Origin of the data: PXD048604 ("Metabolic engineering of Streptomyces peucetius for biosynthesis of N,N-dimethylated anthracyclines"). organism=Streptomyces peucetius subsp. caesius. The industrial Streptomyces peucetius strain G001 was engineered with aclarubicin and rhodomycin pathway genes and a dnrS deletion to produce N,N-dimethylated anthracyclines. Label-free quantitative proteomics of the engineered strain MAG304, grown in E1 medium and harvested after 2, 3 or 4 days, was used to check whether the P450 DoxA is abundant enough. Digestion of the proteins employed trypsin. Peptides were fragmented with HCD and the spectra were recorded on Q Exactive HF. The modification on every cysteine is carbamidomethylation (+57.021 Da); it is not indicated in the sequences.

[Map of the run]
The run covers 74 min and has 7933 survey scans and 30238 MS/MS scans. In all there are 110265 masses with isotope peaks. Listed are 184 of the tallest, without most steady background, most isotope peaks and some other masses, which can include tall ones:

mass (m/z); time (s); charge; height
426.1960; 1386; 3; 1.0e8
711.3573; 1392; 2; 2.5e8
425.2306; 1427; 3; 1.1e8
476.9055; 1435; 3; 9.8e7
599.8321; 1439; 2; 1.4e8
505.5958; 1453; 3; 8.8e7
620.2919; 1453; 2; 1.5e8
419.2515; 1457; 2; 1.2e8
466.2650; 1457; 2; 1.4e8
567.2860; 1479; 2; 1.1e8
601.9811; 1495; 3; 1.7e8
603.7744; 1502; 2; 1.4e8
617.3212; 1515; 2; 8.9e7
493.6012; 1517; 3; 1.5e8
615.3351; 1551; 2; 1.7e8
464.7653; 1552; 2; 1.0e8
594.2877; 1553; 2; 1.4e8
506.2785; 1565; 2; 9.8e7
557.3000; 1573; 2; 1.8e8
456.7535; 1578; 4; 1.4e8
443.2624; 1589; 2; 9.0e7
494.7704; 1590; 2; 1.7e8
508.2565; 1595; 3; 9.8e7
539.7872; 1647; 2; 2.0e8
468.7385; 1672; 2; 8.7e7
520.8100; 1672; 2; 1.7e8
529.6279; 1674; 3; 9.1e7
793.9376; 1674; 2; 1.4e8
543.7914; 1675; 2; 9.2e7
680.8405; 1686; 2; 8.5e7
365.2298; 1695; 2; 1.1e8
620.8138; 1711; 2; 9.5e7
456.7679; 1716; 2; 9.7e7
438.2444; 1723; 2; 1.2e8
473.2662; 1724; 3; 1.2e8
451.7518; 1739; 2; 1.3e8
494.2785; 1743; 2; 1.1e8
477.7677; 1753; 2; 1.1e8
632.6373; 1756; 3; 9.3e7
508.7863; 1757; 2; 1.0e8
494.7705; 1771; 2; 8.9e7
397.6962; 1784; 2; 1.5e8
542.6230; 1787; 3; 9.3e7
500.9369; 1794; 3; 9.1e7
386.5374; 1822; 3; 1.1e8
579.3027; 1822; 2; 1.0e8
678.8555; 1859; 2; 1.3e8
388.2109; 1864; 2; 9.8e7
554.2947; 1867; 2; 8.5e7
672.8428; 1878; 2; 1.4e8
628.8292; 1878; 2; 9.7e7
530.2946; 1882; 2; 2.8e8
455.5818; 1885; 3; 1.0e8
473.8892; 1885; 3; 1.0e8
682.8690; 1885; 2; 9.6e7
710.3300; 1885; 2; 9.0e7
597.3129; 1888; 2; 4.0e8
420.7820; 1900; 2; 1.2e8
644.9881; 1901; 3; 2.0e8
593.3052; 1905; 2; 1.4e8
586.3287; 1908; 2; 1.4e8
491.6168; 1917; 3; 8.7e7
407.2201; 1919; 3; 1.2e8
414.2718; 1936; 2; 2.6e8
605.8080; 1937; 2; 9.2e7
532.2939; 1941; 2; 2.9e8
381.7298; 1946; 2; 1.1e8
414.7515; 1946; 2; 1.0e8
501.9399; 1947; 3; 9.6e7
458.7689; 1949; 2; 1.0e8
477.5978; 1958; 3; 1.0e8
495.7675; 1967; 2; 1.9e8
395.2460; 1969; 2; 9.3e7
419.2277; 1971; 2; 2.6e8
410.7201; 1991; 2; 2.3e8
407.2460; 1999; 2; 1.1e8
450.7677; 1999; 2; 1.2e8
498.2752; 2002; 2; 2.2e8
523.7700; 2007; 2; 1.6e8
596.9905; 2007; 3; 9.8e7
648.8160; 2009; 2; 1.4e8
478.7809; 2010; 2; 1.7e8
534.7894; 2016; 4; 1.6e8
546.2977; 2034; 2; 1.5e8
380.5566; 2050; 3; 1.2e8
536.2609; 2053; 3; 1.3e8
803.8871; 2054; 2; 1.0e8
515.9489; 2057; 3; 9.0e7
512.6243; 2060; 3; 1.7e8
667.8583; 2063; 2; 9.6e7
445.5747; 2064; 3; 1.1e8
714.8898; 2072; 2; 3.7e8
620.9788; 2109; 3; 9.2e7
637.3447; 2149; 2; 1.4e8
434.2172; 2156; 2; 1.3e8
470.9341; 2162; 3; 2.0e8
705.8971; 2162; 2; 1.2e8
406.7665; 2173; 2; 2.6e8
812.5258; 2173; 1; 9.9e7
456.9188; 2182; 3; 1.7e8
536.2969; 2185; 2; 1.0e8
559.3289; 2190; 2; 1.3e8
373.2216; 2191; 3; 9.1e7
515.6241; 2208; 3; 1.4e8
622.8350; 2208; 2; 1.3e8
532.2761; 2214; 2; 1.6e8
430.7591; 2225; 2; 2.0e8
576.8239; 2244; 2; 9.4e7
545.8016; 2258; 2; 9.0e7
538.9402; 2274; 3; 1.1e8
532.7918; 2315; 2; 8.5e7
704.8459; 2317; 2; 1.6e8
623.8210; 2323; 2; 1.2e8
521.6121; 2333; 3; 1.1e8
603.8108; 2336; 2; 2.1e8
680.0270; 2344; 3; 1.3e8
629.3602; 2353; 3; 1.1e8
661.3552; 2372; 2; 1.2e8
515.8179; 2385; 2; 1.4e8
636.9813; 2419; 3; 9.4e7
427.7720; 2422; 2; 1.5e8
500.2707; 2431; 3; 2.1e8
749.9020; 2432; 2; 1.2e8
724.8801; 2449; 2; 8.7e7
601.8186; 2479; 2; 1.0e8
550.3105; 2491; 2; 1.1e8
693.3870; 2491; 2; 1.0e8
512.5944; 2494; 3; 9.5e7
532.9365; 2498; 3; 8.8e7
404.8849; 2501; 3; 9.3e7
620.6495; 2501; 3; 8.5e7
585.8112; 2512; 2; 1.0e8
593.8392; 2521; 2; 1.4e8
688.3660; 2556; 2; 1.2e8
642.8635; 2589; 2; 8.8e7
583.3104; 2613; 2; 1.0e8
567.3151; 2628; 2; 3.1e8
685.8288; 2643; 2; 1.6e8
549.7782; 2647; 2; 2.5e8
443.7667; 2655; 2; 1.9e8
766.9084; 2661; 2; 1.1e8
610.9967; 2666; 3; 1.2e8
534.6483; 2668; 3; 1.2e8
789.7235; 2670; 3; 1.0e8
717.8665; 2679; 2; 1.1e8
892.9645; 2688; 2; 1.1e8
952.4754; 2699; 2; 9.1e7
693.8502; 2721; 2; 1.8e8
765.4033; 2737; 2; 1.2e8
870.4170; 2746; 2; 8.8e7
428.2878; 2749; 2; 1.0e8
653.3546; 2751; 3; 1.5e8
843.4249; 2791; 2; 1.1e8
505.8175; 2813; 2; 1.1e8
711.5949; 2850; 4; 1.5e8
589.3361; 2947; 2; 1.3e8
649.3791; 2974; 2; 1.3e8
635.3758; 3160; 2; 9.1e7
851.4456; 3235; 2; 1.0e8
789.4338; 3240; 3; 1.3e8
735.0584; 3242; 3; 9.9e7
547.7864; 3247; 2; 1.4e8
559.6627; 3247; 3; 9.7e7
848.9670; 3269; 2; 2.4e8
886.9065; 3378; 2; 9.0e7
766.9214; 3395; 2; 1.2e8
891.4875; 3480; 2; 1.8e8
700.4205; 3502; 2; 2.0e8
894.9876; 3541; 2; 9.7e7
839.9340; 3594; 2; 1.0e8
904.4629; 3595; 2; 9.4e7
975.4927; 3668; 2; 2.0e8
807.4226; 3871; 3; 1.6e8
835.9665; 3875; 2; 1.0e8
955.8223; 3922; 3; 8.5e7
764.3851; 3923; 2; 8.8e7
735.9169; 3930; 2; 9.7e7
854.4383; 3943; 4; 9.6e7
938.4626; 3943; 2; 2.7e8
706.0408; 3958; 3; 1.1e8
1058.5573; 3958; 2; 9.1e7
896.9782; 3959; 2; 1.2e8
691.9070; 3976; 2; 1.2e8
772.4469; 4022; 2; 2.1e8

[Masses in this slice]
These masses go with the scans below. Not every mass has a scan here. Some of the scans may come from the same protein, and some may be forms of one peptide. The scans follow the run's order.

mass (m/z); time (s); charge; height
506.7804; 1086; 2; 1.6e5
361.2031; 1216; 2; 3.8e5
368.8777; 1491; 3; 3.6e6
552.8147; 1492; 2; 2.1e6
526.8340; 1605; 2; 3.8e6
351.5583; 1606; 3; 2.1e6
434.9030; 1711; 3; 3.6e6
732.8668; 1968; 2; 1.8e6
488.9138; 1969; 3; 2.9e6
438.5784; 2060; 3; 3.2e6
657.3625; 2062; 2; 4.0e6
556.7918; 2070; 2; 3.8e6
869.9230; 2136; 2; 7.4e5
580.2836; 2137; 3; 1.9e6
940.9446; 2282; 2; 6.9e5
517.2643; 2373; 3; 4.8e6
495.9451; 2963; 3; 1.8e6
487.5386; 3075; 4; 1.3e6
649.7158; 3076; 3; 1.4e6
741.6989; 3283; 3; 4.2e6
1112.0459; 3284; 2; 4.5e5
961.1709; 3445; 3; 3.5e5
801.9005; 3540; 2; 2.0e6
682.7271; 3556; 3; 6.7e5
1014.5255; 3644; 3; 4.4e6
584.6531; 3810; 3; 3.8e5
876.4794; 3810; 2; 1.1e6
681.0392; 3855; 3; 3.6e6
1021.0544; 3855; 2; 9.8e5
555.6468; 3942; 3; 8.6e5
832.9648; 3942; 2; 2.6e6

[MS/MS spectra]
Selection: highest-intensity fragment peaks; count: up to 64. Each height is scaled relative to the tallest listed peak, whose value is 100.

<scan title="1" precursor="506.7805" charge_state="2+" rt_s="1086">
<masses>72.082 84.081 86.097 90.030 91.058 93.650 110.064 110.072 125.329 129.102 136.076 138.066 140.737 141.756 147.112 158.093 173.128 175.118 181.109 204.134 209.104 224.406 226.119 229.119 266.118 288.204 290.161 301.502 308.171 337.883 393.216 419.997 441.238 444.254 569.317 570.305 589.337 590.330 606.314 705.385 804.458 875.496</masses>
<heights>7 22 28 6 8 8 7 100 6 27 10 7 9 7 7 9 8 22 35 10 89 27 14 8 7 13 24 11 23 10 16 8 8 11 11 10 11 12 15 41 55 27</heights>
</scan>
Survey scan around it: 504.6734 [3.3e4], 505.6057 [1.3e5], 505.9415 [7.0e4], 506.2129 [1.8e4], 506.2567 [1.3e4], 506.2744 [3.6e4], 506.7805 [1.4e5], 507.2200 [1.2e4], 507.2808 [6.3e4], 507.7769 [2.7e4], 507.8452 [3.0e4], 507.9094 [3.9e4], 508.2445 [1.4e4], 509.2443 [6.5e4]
Ion assignments:
- 175.118: y1
- 606.314: y6
- 705.385: y7
- 804.458: y8
- 875.496: y9
- 209.104: b2
- 308.171: b3
- 158.093: y1-NH3
- 290.161: b3-H2O
- 181.109: a2
- 72.082: imm V
- 110.072: imm H
Shortlist:
1. HAVVVSTGSR - very strong, 99%
Source protein: NAD(P)/FAD-dependent oxidoreductase (OGH68_33870, A0ABY6IGE3)

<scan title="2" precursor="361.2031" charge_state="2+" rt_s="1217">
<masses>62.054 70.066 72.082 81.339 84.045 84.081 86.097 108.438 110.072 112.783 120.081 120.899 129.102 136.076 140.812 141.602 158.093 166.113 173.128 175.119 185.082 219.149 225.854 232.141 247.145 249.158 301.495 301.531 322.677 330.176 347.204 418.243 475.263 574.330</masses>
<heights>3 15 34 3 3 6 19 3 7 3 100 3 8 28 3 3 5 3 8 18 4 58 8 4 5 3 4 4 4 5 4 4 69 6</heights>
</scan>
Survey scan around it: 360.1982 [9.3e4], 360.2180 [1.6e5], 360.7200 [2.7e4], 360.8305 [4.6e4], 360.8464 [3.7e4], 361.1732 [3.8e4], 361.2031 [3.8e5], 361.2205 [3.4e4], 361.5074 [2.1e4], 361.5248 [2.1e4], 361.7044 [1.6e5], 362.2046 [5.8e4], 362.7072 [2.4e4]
Ion assignments:
- 175.119: y1
- 347.204: y3
- 418.243: y4
- 475.263: y5
- 574.330: y6
- 247.145: b2
- 158.093: y1-NH3
- 330.176: y3-NH3
- 219.149: a2
- 72.082: imm V
- 120.081: imm F
Shortlist:
1. FVGAATR - very strong, 99%
Source protein: SpoIIE family protein phosphatase (OGH68_23625, A0ABY6IDY9)

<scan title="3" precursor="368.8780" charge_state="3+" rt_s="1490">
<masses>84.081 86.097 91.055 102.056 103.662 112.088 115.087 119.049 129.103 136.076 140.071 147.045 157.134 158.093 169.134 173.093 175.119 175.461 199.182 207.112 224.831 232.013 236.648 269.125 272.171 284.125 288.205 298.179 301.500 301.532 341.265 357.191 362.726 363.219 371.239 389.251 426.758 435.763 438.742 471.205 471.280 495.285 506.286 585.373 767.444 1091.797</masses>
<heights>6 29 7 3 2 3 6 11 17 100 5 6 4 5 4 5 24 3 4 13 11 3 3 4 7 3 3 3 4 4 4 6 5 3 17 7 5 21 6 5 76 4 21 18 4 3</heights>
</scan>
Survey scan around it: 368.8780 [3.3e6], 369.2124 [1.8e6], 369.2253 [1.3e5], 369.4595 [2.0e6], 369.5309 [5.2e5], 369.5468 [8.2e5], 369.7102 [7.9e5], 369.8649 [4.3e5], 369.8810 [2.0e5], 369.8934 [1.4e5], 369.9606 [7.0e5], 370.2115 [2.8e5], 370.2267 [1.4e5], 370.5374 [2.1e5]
Ion assignments:
- 175.119: y1
- 288.205: y2
- 389.251: y3
- 585.373: y5
- 371.239: y6^2
- 435.763: y7^2
- 471.280: y8^2
- 158.093: y1-NH3
- 362.726: y6-NH3^2
- 426.758: y7-H2O^2
- 207.112: a2
- 298.179: int. PVT
- 357.191: int. AER
- 86.097: imm L/I
- 102.056: imm E
- 112.088: imm R-NH3
- 136.076: imm Y
Shortlist:
1. YAERPVTLR - very strong, 99%
Source protein: SpoIIE family protein phosphatase (OGH68_23625, A0ABY6IDY9)

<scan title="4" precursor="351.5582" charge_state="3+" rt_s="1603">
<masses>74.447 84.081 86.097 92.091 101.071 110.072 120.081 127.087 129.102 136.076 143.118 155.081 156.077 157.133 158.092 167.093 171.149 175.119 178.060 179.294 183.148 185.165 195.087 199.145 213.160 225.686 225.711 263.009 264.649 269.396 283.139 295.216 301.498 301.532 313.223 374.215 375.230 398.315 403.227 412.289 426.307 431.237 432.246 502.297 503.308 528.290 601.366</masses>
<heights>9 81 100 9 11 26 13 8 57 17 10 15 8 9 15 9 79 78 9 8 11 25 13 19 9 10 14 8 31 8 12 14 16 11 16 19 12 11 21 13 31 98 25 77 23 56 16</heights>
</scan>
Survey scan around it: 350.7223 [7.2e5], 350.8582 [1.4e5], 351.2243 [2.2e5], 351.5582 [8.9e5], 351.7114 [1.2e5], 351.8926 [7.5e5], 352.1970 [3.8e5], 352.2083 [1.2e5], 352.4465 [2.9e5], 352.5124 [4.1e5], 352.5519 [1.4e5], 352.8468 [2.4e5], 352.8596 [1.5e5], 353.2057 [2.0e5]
Ion assignments:
- 175.119: y1
- 374.215: y4
- 431.237: y5
- 528.290: y6
- 264.649: y6^2
- 313.223: b3
- 426.307: b4
- 158.092: y1-NH3
- 295.216: b3-H2O
- 398.315: a4
- 283.139: int. PGGA
- 84.081: imm K-NH3
- 86.097: imm L/I
Shortlist:
1. KALIVPGGAAR - very strong, 99%

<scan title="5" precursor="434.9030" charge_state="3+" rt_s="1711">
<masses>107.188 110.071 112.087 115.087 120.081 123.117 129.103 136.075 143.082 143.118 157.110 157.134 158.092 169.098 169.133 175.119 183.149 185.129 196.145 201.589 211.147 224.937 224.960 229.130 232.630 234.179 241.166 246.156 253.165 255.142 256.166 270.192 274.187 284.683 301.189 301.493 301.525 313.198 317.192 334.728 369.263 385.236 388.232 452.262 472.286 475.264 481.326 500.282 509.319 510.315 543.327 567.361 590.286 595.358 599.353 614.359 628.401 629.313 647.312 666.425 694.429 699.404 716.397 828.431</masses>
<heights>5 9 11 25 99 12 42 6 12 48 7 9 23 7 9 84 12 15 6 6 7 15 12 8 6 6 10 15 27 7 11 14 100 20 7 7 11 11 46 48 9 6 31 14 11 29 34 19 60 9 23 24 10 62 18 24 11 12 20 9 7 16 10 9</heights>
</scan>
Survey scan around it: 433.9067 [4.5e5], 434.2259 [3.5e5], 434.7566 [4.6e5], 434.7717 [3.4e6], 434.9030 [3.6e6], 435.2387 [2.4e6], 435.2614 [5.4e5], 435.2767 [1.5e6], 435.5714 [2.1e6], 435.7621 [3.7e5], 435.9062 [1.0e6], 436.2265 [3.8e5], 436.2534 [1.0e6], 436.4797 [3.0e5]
Ion assignments:
- 175.119: y1
- 246.156: y2
- 317.192: y3
- 388.232: y4
- 475.264: y5
- 590.286: y6
- 647.312: y7
- 313.198: b3
- 509.319: b5
- 828.431: b8
- 157.110: y1-H2O
- 158.092: y1-NH3
- 229.130: y2-NH3
- 129.103: a2
- 481.326: a5
- 112.087: imm R-NH3
- 120.081: imm F
Shortlist:
1. GVRPVFGDSAAAR - very strong, 99%
Source protein: SpoIIE family protein phosphatase (OGH68_23625, A0ABY6IDY9)

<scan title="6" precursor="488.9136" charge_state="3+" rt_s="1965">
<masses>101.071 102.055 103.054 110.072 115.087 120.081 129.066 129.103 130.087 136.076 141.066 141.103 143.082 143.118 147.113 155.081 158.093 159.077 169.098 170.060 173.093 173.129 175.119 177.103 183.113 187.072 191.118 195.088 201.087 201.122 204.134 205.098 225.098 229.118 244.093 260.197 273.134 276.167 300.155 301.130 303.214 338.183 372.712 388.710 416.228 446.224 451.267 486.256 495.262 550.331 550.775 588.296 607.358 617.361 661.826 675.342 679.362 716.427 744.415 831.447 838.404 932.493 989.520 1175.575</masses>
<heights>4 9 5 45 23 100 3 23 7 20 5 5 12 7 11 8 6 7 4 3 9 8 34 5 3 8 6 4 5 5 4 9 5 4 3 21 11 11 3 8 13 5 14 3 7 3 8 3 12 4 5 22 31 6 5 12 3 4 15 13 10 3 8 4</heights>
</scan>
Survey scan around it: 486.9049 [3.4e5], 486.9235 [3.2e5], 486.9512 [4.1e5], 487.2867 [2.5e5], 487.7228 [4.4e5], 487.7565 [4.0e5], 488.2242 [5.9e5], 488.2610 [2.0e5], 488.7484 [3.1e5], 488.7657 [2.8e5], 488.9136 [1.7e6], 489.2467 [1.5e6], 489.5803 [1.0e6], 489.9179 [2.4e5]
Ion assignments:
- 175.119: y1
- 338.183: y2
- 451.267: y3
- 550.331: y4
- 607.358: y5
- 744.415: y6
- 372.712: y6^2
- 831.447: y7
- 416.228: y7^2
- 932.493: y8
- 989.520: y9
- 495.262: y9^2
- 1175.575: y11
- 588.296: y11^2
- 661.826: y12^2
- 143.082: b2
- 158.093: y1-NH3
- 486.256: y9-H2O^2
- 550.775: y10-H2O^2
- 115.087: a2
- 141.066: int. GT-H2O
- 159.077: int. GT
- 177.103: int. FG-CO
- 187.072: int. GE
- 195.088: int. HG
- 205.098: int. FG
- 225.098: int. SH
- 244.093: int. GEG
- 102.055: imm E
- 110.072: imm H
- 120.081: imm F
- 136.076: imm Y
Shortlist:
1. AAFGEGTSHGVLYR - very strong, 99%
Source protein: Serine/threonine protein kinase (OGH68_30570, A0ABY6IED4)

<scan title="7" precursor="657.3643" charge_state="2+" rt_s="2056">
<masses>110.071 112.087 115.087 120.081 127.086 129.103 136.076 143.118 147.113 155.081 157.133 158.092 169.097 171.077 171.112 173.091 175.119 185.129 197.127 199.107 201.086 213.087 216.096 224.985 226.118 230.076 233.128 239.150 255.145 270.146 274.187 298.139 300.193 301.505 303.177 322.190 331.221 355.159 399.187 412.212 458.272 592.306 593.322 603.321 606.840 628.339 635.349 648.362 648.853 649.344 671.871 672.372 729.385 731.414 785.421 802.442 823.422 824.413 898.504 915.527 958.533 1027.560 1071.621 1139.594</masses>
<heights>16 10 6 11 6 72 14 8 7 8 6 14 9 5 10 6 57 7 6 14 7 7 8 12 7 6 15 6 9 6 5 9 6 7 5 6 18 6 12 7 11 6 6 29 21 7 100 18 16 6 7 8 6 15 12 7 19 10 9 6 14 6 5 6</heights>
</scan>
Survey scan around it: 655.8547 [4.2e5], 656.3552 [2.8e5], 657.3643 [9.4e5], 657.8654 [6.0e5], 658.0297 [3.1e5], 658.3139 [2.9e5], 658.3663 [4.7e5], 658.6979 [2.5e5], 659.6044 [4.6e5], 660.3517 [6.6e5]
Ion assignments:
- 175.119: y1
- 331.221: y2
- 802.442: y7
- 915.527: y8
- 458.272: y8^2
- 606.840: y11^2
- 199.107: b2
- 270.146: b3
- 399.187: b4
- 1139.594: b11
- 158.092: y1-NH3
- 785.421: y7-NH3
- 898.504: y8-NH3
- 1027.560: y9-NH3
- 171.112: a2
- 648.362: prec-H2O^2
- 648.853: prec-NH3^2
- 298.139: int. PAE
- 112.087: imm R-NH3
Shortlist:
1. TPAEISAALERR - very strong, 99%

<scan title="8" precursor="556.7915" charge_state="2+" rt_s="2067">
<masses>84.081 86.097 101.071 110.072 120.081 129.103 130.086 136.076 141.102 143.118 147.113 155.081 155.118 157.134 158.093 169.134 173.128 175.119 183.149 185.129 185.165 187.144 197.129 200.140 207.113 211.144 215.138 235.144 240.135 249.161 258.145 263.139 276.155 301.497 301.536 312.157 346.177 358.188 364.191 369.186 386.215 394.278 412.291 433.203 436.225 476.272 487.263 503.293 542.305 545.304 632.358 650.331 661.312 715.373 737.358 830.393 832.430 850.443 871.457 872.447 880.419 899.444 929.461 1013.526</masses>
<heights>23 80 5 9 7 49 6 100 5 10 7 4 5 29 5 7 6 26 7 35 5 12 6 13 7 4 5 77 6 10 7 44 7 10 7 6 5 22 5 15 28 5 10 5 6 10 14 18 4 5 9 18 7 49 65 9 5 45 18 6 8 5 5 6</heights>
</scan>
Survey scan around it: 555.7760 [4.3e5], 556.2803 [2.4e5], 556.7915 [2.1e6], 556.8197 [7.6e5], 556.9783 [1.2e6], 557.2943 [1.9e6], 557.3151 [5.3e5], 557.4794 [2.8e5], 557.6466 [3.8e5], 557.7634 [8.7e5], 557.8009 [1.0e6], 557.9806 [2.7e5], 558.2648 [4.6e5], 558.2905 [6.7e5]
Ion assignments:
- 175.119: y1
- 386.215: y4
- 487.263: y5
- 650.331: y6
- 737.358: y7
- 369.186: y7^2
- 850.443: y8
- 263.139: b2
- 158.093: y1-NH3
- 832.430: y8-H2O
- 235.144: a2
- 155.081: int. PG
- 86.097: imm L/I
- 136.076: imm Y
Shortlist:
1. VYLSYTPGGR - very strong, 99%
Source protein: Serine/threonine protein kinase (OGH68_30570, A0ABY6IED4)

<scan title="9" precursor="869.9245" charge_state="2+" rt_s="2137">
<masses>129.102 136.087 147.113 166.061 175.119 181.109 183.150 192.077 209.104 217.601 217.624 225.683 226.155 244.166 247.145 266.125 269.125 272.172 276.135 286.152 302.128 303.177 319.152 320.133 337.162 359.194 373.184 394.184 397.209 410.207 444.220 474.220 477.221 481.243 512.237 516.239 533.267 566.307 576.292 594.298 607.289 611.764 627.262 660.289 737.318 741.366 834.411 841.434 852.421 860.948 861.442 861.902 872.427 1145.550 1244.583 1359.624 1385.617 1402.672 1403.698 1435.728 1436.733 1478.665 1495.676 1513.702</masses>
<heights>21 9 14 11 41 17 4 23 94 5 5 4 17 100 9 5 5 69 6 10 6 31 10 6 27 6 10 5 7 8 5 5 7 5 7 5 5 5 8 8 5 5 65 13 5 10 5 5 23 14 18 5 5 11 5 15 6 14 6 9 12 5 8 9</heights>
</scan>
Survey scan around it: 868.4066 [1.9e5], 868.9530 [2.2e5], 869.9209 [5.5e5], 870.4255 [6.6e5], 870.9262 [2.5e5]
Ion assignments:
- 147.113: y1
- 244.166: y2
- 359.194: y3
- 474.220: y4
- 660.289: y6
- 1145.550: y10
- 1402.672: y13
- 834.411: y15^2
- 209.104: b2
- 337.162: b3
- 394.184: b4
- 594.298: b6
- 741.366: b7
- 1495.676: b14
- 129.102: y1-H2O
- 226.155: y2-H2O
- 852.421: y8-H2O
- 1513.702: y14-NH3
- 319.152: b3-H2O
- 320.133: b3-NH3
- 477.221: b5-H2O
- 576.292: b6-H2O
- 1478.665: b14-NH3
- 181.109: a2
- 566.307: a6
- 247.145: int. VF
- 266.125: int. HQ
- 276.135: int. FQ
- 397.209: int. PLGE
- 512.237: int. PLGED
- 627.262: int. PLGEDD
Shortlist:
1. AHQGTVFQPLGEDDPK - very strong, 99%
Source protein: Serine/threonine protein kinase (OGH68_30570, A0ABY6IED4)

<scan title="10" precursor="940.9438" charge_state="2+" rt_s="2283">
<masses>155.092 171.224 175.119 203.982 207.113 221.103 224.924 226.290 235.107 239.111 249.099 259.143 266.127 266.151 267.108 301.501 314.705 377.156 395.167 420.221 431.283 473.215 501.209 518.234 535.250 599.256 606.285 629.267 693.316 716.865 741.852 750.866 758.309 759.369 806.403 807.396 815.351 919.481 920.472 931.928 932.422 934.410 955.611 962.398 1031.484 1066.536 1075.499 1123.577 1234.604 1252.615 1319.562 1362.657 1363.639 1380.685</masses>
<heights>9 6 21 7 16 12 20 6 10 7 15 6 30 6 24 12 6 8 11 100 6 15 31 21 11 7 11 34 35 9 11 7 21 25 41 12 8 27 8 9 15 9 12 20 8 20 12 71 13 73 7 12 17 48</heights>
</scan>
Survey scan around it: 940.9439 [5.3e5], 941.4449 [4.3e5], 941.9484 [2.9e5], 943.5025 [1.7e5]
Ion assignments:
- 175.119: y1
- 420.221: y4
- 535.250: y5
- 606.285: y6
- 693.316: y7
- 806.403: y8
- 919.481: y9
- 1123.577: y11
- 1252.615: y12
- 1380.685: y13
- 759.369: y14^2
- 235.107: b2
- 501.209: b4
- 629.267: b5
- 758.309: b6
- 962.398: b8
- 259.143: y2-NH3
- 1234.604: y12-H2O
- 1362.657: y13-H2O
- 1363.639: y13-NH3
- 750.866: y14-NH3^2
- 207.113: a2
- 473.215: a4
- 934.410: a8
- 931.928: prec-H2O^2
- 932.422: prec-NH3^2
- 249.099: int. EH-H2O
- 266.127: int. HQ
- 267.108: int. EH
- 377.156: int. EHQ-H2O
- 395.167: int. EHQ
Shortlist:
1. AYEHQEGFILSADGSTR - very strong, 99%

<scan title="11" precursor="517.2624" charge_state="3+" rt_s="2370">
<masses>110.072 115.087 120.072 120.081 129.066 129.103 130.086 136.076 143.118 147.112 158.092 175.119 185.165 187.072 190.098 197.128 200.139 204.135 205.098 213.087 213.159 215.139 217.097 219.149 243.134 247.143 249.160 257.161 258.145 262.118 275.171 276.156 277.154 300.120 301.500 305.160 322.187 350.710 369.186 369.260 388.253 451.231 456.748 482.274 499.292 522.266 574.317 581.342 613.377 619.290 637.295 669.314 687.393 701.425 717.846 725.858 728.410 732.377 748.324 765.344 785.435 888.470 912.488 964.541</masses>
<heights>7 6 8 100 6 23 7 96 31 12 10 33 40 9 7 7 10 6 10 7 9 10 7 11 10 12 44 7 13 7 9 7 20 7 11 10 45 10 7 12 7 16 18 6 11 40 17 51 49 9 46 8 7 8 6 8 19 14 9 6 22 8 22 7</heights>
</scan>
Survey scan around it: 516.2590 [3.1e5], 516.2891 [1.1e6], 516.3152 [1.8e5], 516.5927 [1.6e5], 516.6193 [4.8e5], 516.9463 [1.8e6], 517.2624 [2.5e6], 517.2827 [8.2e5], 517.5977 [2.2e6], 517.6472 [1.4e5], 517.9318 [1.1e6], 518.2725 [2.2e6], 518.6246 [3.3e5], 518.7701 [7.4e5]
Ion assignments:
- 175.119: y1
- 322.187: y2
- 451.231: y3
- 522.266: y4
- 637.295: y5
- 765.344: y6
- 669.314: y11^2
- 725.858: y12^2
- 213.159: b2
- 369.260: b3
- 581.342: b5
- 728.410: b6
- 785.435: b7
- 158.092: y1-NH3
- 305.160: y2-NH3
- 619.290: y5-H2O
- 748.324: y6-NH3
- 185.165: a2
- 187.072: int. DA
- 205.098: int. FG
- 213.087: int. PD
- 369.186: int. RPD
- 482.274: int. IRPD
- 120.081: imm F
Shortlist:
1. VIRPDFGQDAEFR - very strong, 99%
Source protein: Serine/threonine protein kinase (OGH68_30570, A0ABY6IED4)

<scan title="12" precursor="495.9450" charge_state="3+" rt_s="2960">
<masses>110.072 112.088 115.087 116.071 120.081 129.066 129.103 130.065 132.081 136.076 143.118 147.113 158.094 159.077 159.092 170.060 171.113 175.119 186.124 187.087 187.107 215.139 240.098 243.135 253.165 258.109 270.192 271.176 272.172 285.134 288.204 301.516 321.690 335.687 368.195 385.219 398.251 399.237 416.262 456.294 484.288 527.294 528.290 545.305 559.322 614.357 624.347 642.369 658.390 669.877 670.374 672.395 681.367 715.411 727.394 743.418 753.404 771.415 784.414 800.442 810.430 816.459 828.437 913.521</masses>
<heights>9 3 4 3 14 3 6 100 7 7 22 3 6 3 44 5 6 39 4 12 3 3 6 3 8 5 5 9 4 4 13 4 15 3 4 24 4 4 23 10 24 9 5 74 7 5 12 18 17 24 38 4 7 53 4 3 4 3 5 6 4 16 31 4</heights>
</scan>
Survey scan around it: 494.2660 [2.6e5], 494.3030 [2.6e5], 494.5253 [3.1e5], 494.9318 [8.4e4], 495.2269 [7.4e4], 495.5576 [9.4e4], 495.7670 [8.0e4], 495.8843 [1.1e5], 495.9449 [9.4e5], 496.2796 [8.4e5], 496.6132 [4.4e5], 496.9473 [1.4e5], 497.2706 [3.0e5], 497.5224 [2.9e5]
Ion assignments:
- 175.119: y1
- 288.204: y2
- 416.262: y3
- 545.305: y4
- 658.390: y5
- 715.411: y6
- 816.459: y7
- 270.192: b2
- 385.219: b3
- 484.288: b4
- 670.374: b5
- 335.687: b5^2
- 771.415: b6
- 828.437: b7
- 158.094: y1-NH3
- 271.176: y2-NH3
- 398.251: y3-H2O
- 399.237: y3-NH3
- 527.294: y4-H2O
- 253.165: b2-NH3
- 368.195: b3-NH3
- 753.404: b6-H2O
- 810.430: b7-H2O
- 456.294: a4
- 642.369: a5
- 800.442: a7
- 743.418: prec^2
- 143.118: int. GI-CO
- 159.077: int. TG
- 171.113: int. GI
- 215.139: int. IE-CO
- 240.098: int. EQ-H2O
- 243.135: int. IE
- 258.109: int. EQ
- 112.088: imm R-NH3
- 159.092: imm W
Shortlist:
1. LRDVWTGIEQLR - very strong, 99%
Source protein: SpoIIE family protein phosphatase (OGH68_23625, A0ABY6IDY9)

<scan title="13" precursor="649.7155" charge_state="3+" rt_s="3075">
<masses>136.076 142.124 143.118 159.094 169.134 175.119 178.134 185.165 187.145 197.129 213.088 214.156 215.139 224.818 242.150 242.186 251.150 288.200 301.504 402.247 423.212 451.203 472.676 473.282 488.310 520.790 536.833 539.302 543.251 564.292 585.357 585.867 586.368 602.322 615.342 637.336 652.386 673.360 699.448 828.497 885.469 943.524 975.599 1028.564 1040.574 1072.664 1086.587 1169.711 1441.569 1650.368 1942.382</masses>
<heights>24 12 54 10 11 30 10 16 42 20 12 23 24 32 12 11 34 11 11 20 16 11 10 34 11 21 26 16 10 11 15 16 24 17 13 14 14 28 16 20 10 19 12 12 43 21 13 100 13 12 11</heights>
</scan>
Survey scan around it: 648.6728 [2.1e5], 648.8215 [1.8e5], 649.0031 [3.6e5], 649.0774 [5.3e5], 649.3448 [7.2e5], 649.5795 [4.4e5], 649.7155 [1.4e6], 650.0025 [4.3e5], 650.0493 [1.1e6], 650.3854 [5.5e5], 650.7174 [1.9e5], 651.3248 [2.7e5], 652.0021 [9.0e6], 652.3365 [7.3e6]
Ion assignments:
- 175.119: y1
- 402.247: y4
- 539.302: y5
- 652.386: y6
- 975.599: y9
- 488.310: y9^2
- 1072.664: y10
- 536.833: y10^2
- 1169.711: y11
- 585.357: y11^2
- 215.139: b2
- 197.129: b2-H2O
- 187.145: a2
Shortlist:
1. ITIANAGHPPPILLHLGGR - strong, 90%
Source protein: SpoIIE family protein phosphatase (OGH68_23625, A0ABY6IDY9)

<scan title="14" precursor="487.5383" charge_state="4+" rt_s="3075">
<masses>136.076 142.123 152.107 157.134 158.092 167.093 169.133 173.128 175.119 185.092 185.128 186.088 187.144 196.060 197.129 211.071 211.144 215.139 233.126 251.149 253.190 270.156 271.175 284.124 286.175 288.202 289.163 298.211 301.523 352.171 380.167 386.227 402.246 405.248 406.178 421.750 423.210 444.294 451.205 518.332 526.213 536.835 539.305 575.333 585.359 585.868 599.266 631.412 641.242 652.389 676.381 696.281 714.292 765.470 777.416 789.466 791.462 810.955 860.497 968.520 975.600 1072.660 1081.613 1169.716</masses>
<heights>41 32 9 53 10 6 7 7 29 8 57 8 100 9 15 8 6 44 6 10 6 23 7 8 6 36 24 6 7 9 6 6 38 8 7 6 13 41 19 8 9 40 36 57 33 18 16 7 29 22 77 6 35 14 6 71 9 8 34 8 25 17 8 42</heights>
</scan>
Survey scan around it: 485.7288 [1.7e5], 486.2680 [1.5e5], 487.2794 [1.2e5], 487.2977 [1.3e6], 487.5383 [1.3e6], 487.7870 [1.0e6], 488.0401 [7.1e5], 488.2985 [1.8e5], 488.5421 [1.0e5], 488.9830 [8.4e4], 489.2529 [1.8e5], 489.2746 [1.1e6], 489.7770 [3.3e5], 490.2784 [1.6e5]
The same neutral mass as scan 13, in a different charge state and at about the same time. The peaks in common include scan 13's y1, y4, y5, y6, y10, y10^2, y11 and y11^2.
Ion assignments:
- 175.119: y1
- 289.163: y3
- 402.246: y4
- 539.305: y5
- 270.156: y5^2
- 652.389: y6
- 765.470: y7
- 1072.660: y10
- 536.835: y10^2
- 1169.716: y11
- 585.359: y11^2
- 215.139: b2
- 158.092: y1-NH3
- 197.129: b2-H2O
- 187.144: a2
- 286.175: int. TIA
- 380.167: int. NAGH
- 405.248: int. PPPI
- 518.332: int. PPPIL
Shortlist:
1. ITIANAGHPPPILLHLGGR - very strong, 99%
Source protein: SpoIIE family protein phosphatase (OGH68_23625, A0ABY6IDY9)

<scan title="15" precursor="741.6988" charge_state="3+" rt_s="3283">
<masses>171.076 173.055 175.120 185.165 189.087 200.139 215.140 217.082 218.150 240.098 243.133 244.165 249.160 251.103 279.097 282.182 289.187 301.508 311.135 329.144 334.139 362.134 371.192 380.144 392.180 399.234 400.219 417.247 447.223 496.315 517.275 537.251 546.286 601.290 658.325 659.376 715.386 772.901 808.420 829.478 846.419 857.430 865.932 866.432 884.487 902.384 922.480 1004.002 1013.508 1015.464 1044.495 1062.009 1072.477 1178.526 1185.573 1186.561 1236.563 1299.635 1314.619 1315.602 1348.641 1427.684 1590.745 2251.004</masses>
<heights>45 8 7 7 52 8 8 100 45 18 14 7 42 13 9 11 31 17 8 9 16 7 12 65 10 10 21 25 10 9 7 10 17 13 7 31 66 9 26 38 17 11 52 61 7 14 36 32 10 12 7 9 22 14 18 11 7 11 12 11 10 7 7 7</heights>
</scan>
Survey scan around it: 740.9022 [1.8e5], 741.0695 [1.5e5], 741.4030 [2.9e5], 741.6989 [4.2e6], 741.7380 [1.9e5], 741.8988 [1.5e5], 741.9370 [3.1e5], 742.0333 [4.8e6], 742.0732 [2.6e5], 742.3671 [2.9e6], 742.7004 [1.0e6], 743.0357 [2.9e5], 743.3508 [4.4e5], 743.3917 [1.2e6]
Ion assignments:
- 218.150: y2
- 289.187: y3
- 417.247: y4
- 546.286: y5
- 659.376: y6
- 829.478: y8
- 715.386: y13^2
- 772.901: y14^2
- 808.420: y15^2
- 865.932: y16^2
- 922.480: y17^2
- 1004.002: y18^2
- 217.082: b2
- 380.144: b3
- 1178.526: b10
- 200.139: y2-H2O
- 399.234: y4-H2O
- 400.219: y4-NH3
- 362.134: b3-H2O
- 189.087: a2
- 173.055: int. DG
- 215.140: int. LE-CO
- 243.133: int. LE
- 251.103: int. DY-CO
- 279.097: int. DY
- 311.135: int. EQA-H2O
- 329.144: int. EQA
- 371.192: int. LEQ
- 392.180: int. DYL
- 866.432: y16^2 iso1
Shortlist:
1. TDYLDADLRDTDGILEQAAK - very strong, 99%

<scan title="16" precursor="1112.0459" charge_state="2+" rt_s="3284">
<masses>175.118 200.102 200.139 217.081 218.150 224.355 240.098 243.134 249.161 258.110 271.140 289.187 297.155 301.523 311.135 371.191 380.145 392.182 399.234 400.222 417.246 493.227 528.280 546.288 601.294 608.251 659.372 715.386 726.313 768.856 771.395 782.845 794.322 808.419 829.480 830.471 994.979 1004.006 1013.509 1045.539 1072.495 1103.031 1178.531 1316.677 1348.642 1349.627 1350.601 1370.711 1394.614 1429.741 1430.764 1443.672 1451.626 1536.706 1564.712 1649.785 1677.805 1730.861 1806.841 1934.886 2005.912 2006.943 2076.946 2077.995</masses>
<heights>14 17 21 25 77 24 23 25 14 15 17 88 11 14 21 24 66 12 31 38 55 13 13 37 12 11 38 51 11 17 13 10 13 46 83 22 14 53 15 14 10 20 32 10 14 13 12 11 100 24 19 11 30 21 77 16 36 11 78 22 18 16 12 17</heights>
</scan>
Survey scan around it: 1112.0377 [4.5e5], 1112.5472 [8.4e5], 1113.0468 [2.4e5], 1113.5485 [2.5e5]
The same neutral mass as scan 15, in a different charge state and at about the same time. The peaks in common include that scan's y3, y4, y5, y6, y8, y13^2, y15^2 and y18^2.
Ion assignments:
- 218.150: y2
- 289.187: y3
- 417.246: y4
- 546.288: y5
- 659.372: y6
- 829.480: y8
- 1045.539: y10
- 1316.677: y12
- 1429.741: y13
- 715.386: y13^2
- 808.419: y15^2
- 1730.861: y16
- 1004.006: y18^2
- 217.081: b2
- 380.145: b3
- 493.227: b4
- 608.251: b5
- 794.322: b7
- 1178.531: b10
- 1394.614: b12
- 1451.626: b13
- 726.313: b13^2
- 1564.712: b14
- 1677.805: b15
- 1806.841: b16
- 1934.886: b17
- 2005.912: b18
- 2076.946: b19
- 200.139: y2-H2O
- 399.234: y4-H2O
- 400.222: y4-NH3
- 528.280: y5-H2O
- 1103.031: prec-H2O^2
- 200.102: int. QA
- 240.098: int. EQ-H2O
- 243.134: int. LE
- 258.110: int. EQ
- 271.140: int. QAA
- 371.191: int. LEQ
- 392.182: int. DYL
Shortlist:
1. TDYLDADLRDTDGILEQAAK - very strong, 99%

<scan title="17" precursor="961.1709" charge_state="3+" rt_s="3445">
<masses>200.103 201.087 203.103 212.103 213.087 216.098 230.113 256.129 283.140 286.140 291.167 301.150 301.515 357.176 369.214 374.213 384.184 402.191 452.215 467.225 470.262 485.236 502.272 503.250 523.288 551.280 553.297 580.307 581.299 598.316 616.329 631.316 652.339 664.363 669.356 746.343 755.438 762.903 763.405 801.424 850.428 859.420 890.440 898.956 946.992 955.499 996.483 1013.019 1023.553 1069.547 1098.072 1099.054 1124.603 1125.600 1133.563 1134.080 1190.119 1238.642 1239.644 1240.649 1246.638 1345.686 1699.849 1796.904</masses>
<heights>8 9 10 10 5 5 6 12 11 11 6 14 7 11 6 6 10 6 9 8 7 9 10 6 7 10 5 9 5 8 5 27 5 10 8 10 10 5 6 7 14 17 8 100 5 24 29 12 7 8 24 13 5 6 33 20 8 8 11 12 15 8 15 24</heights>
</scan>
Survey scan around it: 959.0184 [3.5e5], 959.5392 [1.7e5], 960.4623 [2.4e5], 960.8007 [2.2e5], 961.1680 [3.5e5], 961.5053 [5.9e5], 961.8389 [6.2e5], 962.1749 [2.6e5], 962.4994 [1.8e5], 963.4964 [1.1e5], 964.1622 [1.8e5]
Ion assignments:
- 374.213: y3
- 502.272: y4
- 631.316: y5
- 746.343: y6
- 859.420: y7
- 996.483: y8
- 1246.638: y10
- 1345.686: y11
- 1699.849: y14
- 850.428: y14^2
- 1796.904: y15
- 898.956: y15^2
- 955.499: y16^2
- 1013.019: y17^2
- 1069.547: y18^2
- 1098.072: y19^2
- 1190.119: y21^2
- 1240.649: y22^2
- 203.103: b2
- 503.250: b5
- 616.329: b6
- 890.440: y15-NH3^2
- 946.992: y16-NH3^2
- 256.129: b3-H2O
- 384.184: b4-H2O
- 485.236: b5-H2O
- 598.316: b6-H2O
- 669.356: b7-H2O
- 200.103: int. AQ
- 212.103: int. QT-H2O
- 230.113: int. QT
- 283.140: int. TAQ-H2O
- 286.140: int. GLD
- 301.150: int. TAQ
- 357.176: int. QEV
- 452.215: int. PPQE
- 470.262: int. QEVL
- 551.280: int. PPQEV
- 664.363: int. PPQEVL
Shortlist:
1. TTAQTLAGLDLPPQEVLHHLDEQAQR - very strong, 99%
Source protein: SpoIIE family protein phosphatase (OGH68_23625, A0ABY6IDY9)

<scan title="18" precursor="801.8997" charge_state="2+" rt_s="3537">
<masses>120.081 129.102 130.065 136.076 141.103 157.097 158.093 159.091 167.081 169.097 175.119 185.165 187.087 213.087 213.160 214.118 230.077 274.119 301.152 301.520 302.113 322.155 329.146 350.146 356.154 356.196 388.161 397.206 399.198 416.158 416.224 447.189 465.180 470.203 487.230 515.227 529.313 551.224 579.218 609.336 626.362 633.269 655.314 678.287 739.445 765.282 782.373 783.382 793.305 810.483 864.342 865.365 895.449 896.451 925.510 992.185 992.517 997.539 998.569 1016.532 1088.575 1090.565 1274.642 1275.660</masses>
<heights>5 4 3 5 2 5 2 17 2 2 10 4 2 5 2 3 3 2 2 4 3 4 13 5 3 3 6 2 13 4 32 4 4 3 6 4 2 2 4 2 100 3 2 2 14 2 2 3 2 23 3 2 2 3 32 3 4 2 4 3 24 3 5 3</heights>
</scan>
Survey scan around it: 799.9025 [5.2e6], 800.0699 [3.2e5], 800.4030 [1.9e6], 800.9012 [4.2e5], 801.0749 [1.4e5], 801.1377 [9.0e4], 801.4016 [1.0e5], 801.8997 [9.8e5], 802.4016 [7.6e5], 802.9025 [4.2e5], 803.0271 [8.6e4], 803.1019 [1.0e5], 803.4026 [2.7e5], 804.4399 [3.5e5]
Ion assignments:
- 175.119: y1
- 416.224: y4
- 529.313: y5
- 626.362: y6
- 739.445: y7
- 810.483: y8
- 925.510: y9
- 1088.575: y10
- 1274.642: y11
- 157.097: b2
- 214.118: b3
- 329.146: b4
- 515.227: b5
- 678.287: b6
- 793.305: b7
- 864.342: b8
- 158.093: y1-NH3
- 399.198: y4-NH3
- 609.336: y6-NH3
- 129.102: a2
- 301.152: a4
- 487.230: a5
- 230.077: int. GGD
- 274.119: int. DW-CO
- 302.113: int. DW
- 397.206: int. DAIP
- 416.158: int. GGDW
- 465.180: int. DWY
- 136.076: imm Y
- 159.091: imm W
Shortlist:
1. VGGDWYDAIPLPGSR - very strong, 99%
Source protein: SpoIIE family protein phosphatase (OGH68_23625, A0ABY6IDY9)

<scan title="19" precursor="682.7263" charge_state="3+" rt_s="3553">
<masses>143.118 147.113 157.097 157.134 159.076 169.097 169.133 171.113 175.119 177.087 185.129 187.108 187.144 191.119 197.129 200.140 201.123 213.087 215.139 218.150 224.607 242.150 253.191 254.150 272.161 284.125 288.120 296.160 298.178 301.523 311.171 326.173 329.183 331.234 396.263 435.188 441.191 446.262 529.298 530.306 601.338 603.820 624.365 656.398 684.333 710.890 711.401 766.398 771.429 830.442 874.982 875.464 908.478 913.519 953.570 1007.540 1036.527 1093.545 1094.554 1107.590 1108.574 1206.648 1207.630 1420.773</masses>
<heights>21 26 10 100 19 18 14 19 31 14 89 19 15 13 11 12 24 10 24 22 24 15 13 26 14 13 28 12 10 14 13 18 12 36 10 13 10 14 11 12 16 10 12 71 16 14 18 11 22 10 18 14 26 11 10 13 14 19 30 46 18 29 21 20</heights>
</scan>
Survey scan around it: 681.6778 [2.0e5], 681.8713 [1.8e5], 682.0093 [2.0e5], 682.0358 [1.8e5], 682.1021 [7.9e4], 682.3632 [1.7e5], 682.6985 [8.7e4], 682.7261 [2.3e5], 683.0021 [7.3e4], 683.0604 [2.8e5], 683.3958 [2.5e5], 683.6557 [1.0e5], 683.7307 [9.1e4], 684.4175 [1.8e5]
Ion assignments:
- 147.113: y1
- 218.150: y2
- 331.234: y3
- 446.262: y4
- 656.398: y6
- 771.429: y7
- 908.478: y8
- 1107.590: y10
- 1206.648: y11
- 1420.773: y13
- 710.890: y13^2
- 874.982: y17^2
- 185.129: b2
- 200.140: y2-H2O
- 201.123: y2-NH3
- 157.134: a2
- 143.118: int. LG-CO
- 159.076: int. GT
- 171.113: int. LG
- 187.144: int. IT-CO
- 197.129: int. IT-H2O
- 213.087: int. DP
- 215.139: int. IT
- 242.150: int. ALG
- 254.150: int. LGT-H2O
- 272.161: int. LGT
- 326.173: int. DPI
- 329.183: int. LGTG
Shortlist:
1. LALGTGITLVAQHDPIDLAK - very strong, 99%

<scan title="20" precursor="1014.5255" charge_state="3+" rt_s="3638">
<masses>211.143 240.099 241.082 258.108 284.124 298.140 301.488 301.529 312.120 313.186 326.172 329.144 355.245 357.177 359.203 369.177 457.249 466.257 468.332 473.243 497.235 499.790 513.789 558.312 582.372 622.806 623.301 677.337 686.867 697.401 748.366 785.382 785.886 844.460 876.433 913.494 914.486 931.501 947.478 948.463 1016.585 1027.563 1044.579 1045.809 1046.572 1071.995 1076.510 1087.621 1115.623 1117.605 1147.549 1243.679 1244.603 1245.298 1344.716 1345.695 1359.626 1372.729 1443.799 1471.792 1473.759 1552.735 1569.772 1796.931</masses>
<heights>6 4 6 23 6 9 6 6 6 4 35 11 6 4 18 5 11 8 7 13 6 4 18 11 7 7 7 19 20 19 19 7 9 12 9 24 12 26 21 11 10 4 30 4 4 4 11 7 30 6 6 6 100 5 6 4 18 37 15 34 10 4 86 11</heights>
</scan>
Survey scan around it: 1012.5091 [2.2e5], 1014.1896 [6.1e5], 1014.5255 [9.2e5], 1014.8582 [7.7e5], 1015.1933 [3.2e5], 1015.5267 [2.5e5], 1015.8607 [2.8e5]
Ion assignments:
- 359.203: y3
- 473.243: y4
- 677.337: y6
- 748.366: y7
- 876.433: y8
- 947.478: y9
- 1076.510: y10
- 1147.549: y11
- 1244.603: y12
- 622.806: y12^2
- 1359.626: y13
- 1569.772: y15
- 785.382: y15^2
- 355.245: b3
- 468.332: b4
- 582.372: b5
- 697.401: b6
- 844.460: b7
- 931.501: b8
- 466.257: b8^2
- 1044.579: b9
- 1115.623: b10
- 558.312: b10^2
- 1243.679: b11
- 1372.729: b12
- 686.867: b12^2
- 1471.792: b13
- 1796.931: b16
- 1552.735: y15-NH3
- 913.494: b8-H2O
- 914.486: b8-NH3
- 457.249: b8-H2O^2
- 1027.563: b9-NH3
- 513.789: b9-H2O^2
- 1016.585: a9
- 1087.621: a10
- 1443.799: a13
- 211.143: int. PL
- 240.099: int. QE-H2O
- 258.108: int. QE
- 284.124: int. DPA
- 298.140: int. PAE
- 313.186: int. LAQ
- 326.172: int. EVP
- 329.144: int. AQE
- 357.177: int. QEV
- 369.177: int. PAEA
- 497.235: int. PAEAQ
- 623.301: int. PLDPAE
- 785.886: y15^2 iso1
Shortlist:
1. RVVLNDFSLAQEVPLDPAEAQAGFNPSR as its M+1 isotope - very strong, 99%

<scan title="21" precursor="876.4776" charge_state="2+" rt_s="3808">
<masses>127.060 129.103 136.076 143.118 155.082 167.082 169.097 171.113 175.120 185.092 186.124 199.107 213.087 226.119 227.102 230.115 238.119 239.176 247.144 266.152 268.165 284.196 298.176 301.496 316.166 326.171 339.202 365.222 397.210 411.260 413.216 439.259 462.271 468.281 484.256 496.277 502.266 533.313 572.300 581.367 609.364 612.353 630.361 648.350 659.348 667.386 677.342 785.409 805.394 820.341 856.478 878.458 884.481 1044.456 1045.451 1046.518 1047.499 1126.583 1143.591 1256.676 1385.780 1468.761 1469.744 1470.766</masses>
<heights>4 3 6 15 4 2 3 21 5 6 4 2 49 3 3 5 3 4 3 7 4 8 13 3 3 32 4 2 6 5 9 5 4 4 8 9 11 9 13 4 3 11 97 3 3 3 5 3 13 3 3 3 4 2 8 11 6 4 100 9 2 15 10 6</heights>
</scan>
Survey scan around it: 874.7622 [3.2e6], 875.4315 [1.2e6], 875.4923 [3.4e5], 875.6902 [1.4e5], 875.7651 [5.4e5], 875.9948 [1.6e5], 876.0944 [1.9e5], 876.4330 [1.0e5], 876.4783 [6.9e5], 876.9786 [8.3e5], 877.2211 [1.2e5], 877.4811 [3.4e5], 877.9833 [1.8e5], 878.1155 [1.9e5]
Ion assignments:
- 175.120: y1
- 677.342: y6
- 805.394: y8
- 1143.591: y12
- 572.300: y12^2
- 1256.676: y13
- 1468.761: y15
- 171.113: b2
- 284.196: b3
- 496.277: b5
- 609.364: b6
- 1126.583: y12-NH3
- 143.118: a2
- 468.281: a5
- 581.367: a6
- 268.165: int. IPG
- 326.171: int. LPD
- 339.202: int. PGLA
Shortlist:
1. AVLPDIPGLAGAGAWTSR - strong, 90%
Source protein: NAD(P)/FAD-dependent oxidoreductase (OGH68_33870, A0ABY6IGE3)

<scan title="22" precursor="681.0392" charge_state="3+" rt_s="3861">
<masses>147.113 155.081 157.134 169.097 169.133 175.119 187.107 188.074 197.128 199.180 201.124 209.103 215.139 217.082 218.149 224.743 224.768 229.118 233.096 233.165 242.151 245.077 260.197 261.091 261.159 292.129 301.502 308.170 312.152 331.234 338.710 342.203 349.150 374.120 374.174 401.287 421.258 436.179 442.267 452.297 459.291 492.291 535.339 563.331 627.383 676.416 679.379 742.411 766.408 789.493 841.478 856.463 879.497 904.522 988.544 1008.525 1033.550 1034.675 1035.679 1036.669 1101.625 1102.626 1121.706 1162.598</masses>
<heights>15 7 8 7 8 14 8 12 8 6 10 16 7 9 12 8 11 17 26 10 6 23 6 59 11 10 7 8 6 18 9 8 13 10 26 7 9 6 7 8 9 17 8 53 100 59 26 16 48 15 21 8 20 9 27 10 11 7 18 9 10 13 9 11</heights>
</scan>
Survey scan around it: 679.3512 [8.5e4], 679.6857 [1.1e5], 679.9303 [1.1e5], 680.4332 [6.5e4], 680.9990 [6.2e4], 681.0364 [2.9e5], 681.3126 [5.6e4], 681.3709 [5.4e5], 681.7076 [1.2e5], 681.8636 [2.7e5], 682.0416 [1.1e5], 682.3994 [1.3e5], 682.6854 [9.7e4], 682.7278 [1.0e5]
Ion assignments:
- 147.113: y1
- 218.149: y2
- 331.234: y3
- 459.291: y4
- 679.379: y6
- 766.408: y7
- 879.497: y8
- 1008.525: y9
- 209.103: b2
- 308.170: b3
- 421.258: b4
- 492.291: b5
- 563.331: b6
- 676.416: b7
- 338.710: b7^2
- 789.493: b8
- 904.522: b9
- 1033.550: b10
- 1162.598: b11
- 201.124: y2-NH3
- 442.267: y4-NH3
- 342.203: int. LLD
- 349.150: int. GYQ
- 374.120: int. DEE
- 436.179: int. SGYQ
Shortlist:
1. HAVLAALLDEELSGYQLAK - very strong, 99%

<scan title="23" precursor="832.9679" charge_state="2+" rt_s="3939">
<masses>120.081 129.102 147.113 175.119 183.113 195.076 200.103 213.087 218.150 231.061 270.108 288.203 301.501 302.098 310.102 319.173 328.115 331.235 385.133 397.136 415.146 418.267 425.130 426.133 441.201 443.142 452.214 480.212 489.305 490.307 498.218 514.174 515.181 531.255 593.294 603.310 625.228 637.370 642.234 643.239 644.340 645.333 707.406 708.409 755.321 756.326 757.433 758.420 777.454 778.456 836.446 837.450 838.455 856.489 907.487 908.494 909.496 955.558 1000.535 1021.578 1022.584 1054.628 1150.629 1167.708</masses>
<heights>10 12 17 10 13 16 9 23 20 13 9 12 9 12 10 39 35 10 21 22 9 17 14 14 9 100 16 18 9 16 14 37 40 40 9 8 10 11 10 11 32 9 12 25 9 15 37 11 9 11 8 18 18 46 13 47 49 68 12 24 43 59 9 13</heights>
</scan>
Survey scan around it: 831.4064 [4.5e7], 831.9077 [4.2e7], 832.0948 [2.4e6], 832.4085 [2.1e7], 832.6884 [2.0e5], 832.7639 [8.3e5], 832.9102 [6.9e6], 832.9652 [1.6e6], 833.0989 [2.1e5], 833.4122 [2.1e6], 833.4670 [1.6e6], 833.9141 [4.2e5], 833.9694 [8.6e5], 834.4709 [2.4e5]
Ion assignments:
- 175.119: y1
- 319.173: y3
- 531.255: y5
- 644.340: y6
- 856.489: y8
- 955.558: y9
- 1054.628: y10
- 1167.708: y11
- 498.218: b5
- 480.212: b5-H2O
- 593.294: b6-H2O
- 270.108: int. GPD
- 328.115: int. PDD
- 385.133: int. GPDD
- 441.201: int. PDDI
Shortlist:
1. LGPDDIVVVLLPDSGR - very strong, 99%

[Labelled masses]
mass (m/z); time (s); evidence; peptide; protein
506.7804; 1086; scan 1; HAVVVSTGSR; NAD(P)/FAD-dependent oxidoreductase (A0ABY6IGE3)
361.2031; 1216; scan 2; FVGAATR; SpoIIE family protein phosphatase (A0ABY6IDY9)
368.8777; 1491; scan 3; YAERPVTLR; SpoIIE family protein phosphatase (A0ABY6IDY9)
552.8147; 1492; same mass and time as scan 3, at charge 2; YAERPVTLR; SpoIIE family protein phosphatase (A0ABY6IDY9)
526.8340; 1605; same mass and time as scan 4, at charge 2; KALIVPGGAAR; -
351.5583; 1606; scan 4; KALIVPGGAAR; -
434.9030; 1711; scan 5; GVRPVFGDSAAAR; SpoIIE family protein phosphatase (A0ABY6IDY9)
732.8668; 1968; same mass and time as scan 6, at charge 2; AAFGEGTSHGVLYR; Serine/threonine protein kinase (A0ABY6IED4)
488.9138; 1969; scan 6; AAFGEGTSHGVLYR; Serine/threonine protein kinase (A0ABY6IED4)
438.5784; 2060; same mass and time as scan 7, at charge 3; TPAEISAALERR; -
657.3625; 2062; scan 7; TPAEISAALERR; -
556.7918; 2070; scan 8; VYLSYTPGGR; Serine/threonine protein kinase (A0ABY6IED4)
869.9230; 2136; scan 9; AHQGTVFQPLGEDDPK; Serine/threonine protein kinase (A0ABY6IED4)
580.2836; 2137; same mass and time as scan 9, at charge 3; AHQGTVFQPLGEDDPK; Serine/threonine protein kinase (A0ABY6IED4)
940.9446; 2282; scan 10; AYEHQEGFILSADGSTR; -
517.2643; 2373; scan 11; VIRPDFGQDAEFR; Serine/threonine protein kinase (A0ABY6IED4)
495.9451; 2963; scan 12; LRDVWTGIEQLR; SpoIIE family protein phosphatase (A0ABY6IDY9)
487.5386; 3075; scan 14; ITIANAGHPPPILLHLGGR; SpoIIE family protein phosphatase (A0ABY6IDY9)
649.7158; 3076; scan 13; ITIANAGHPPPILLHLGGR; SpoIIE family protein phosphatase (A0ABY6IDY9)
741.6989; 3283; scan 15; TDYLDADLRDTDGILEQAAK; -
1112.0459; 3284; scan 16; TDYLDADLRDTDGILEQAAK; -
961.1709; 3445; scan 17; TTAQTLAGLDLPPQEVLHHLDEQAQR; SpoIIE family protein phosphatase (A0ABY6IDY9)
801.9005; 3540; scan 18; VGGDWYDAIPLPGSR; SpoIIE family protein phosphatase (A0ABY6IDY9)
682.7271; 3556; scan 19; LALGTGITLVAQHDPIDLAK; -
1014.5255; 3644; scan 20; RVVLNDFSLAQEVPLDPAEAQAGFNPSR as its M+1 isotope; -
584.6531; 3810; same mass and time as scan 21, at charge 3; AVLPDIPGLAGAGAWTSR; NAD(P)/FAD-dependent oxidoreductase (A0ABY6IGE3)
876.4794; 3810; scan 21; AVLPDIPGLAGAGAWTSR; NAD(P)/FAD-dependent oxidoreductase (A0ABY6IGE3)
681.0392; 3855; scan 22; HAVLAALLDEELSGYQLAK; -
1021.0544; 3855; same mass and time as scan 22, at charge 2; HAVLAALLDEELSGYQLAK; -
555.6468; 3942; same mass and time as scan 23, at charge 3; LGPDDIVVVLLPDSGR; -
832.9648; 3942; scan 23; LGPDDIVVVLLPDSGR; -

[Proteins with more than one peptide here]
- Scans 1 and 21: 2 peptides of NAD(P)/FAD-dependent oxidoreductase (OGH68_33870, A0ABY6IGE3). These scans cover residues 140-167 of its 477 residues.
- Scans 2, 3, 5, 12, 13, 14, 17 and 18: 7 peptides of SpoIIE family protein phosphatase (OGH68_23625, A0ABY6IDY9). These scans cover residues 73-79, 180-192, 302-316, 340-365, 386-404, 448-459 and 561-569 of its 632 residues.
- Scans 6, 8, 9 and 11: 4 peptides of Serine/threonine protein kinase (OGH68_30570, A0ABY6IED4). These scans cover residues 5-20, 39-48, 54-66 and 220-233 of its 637 residues.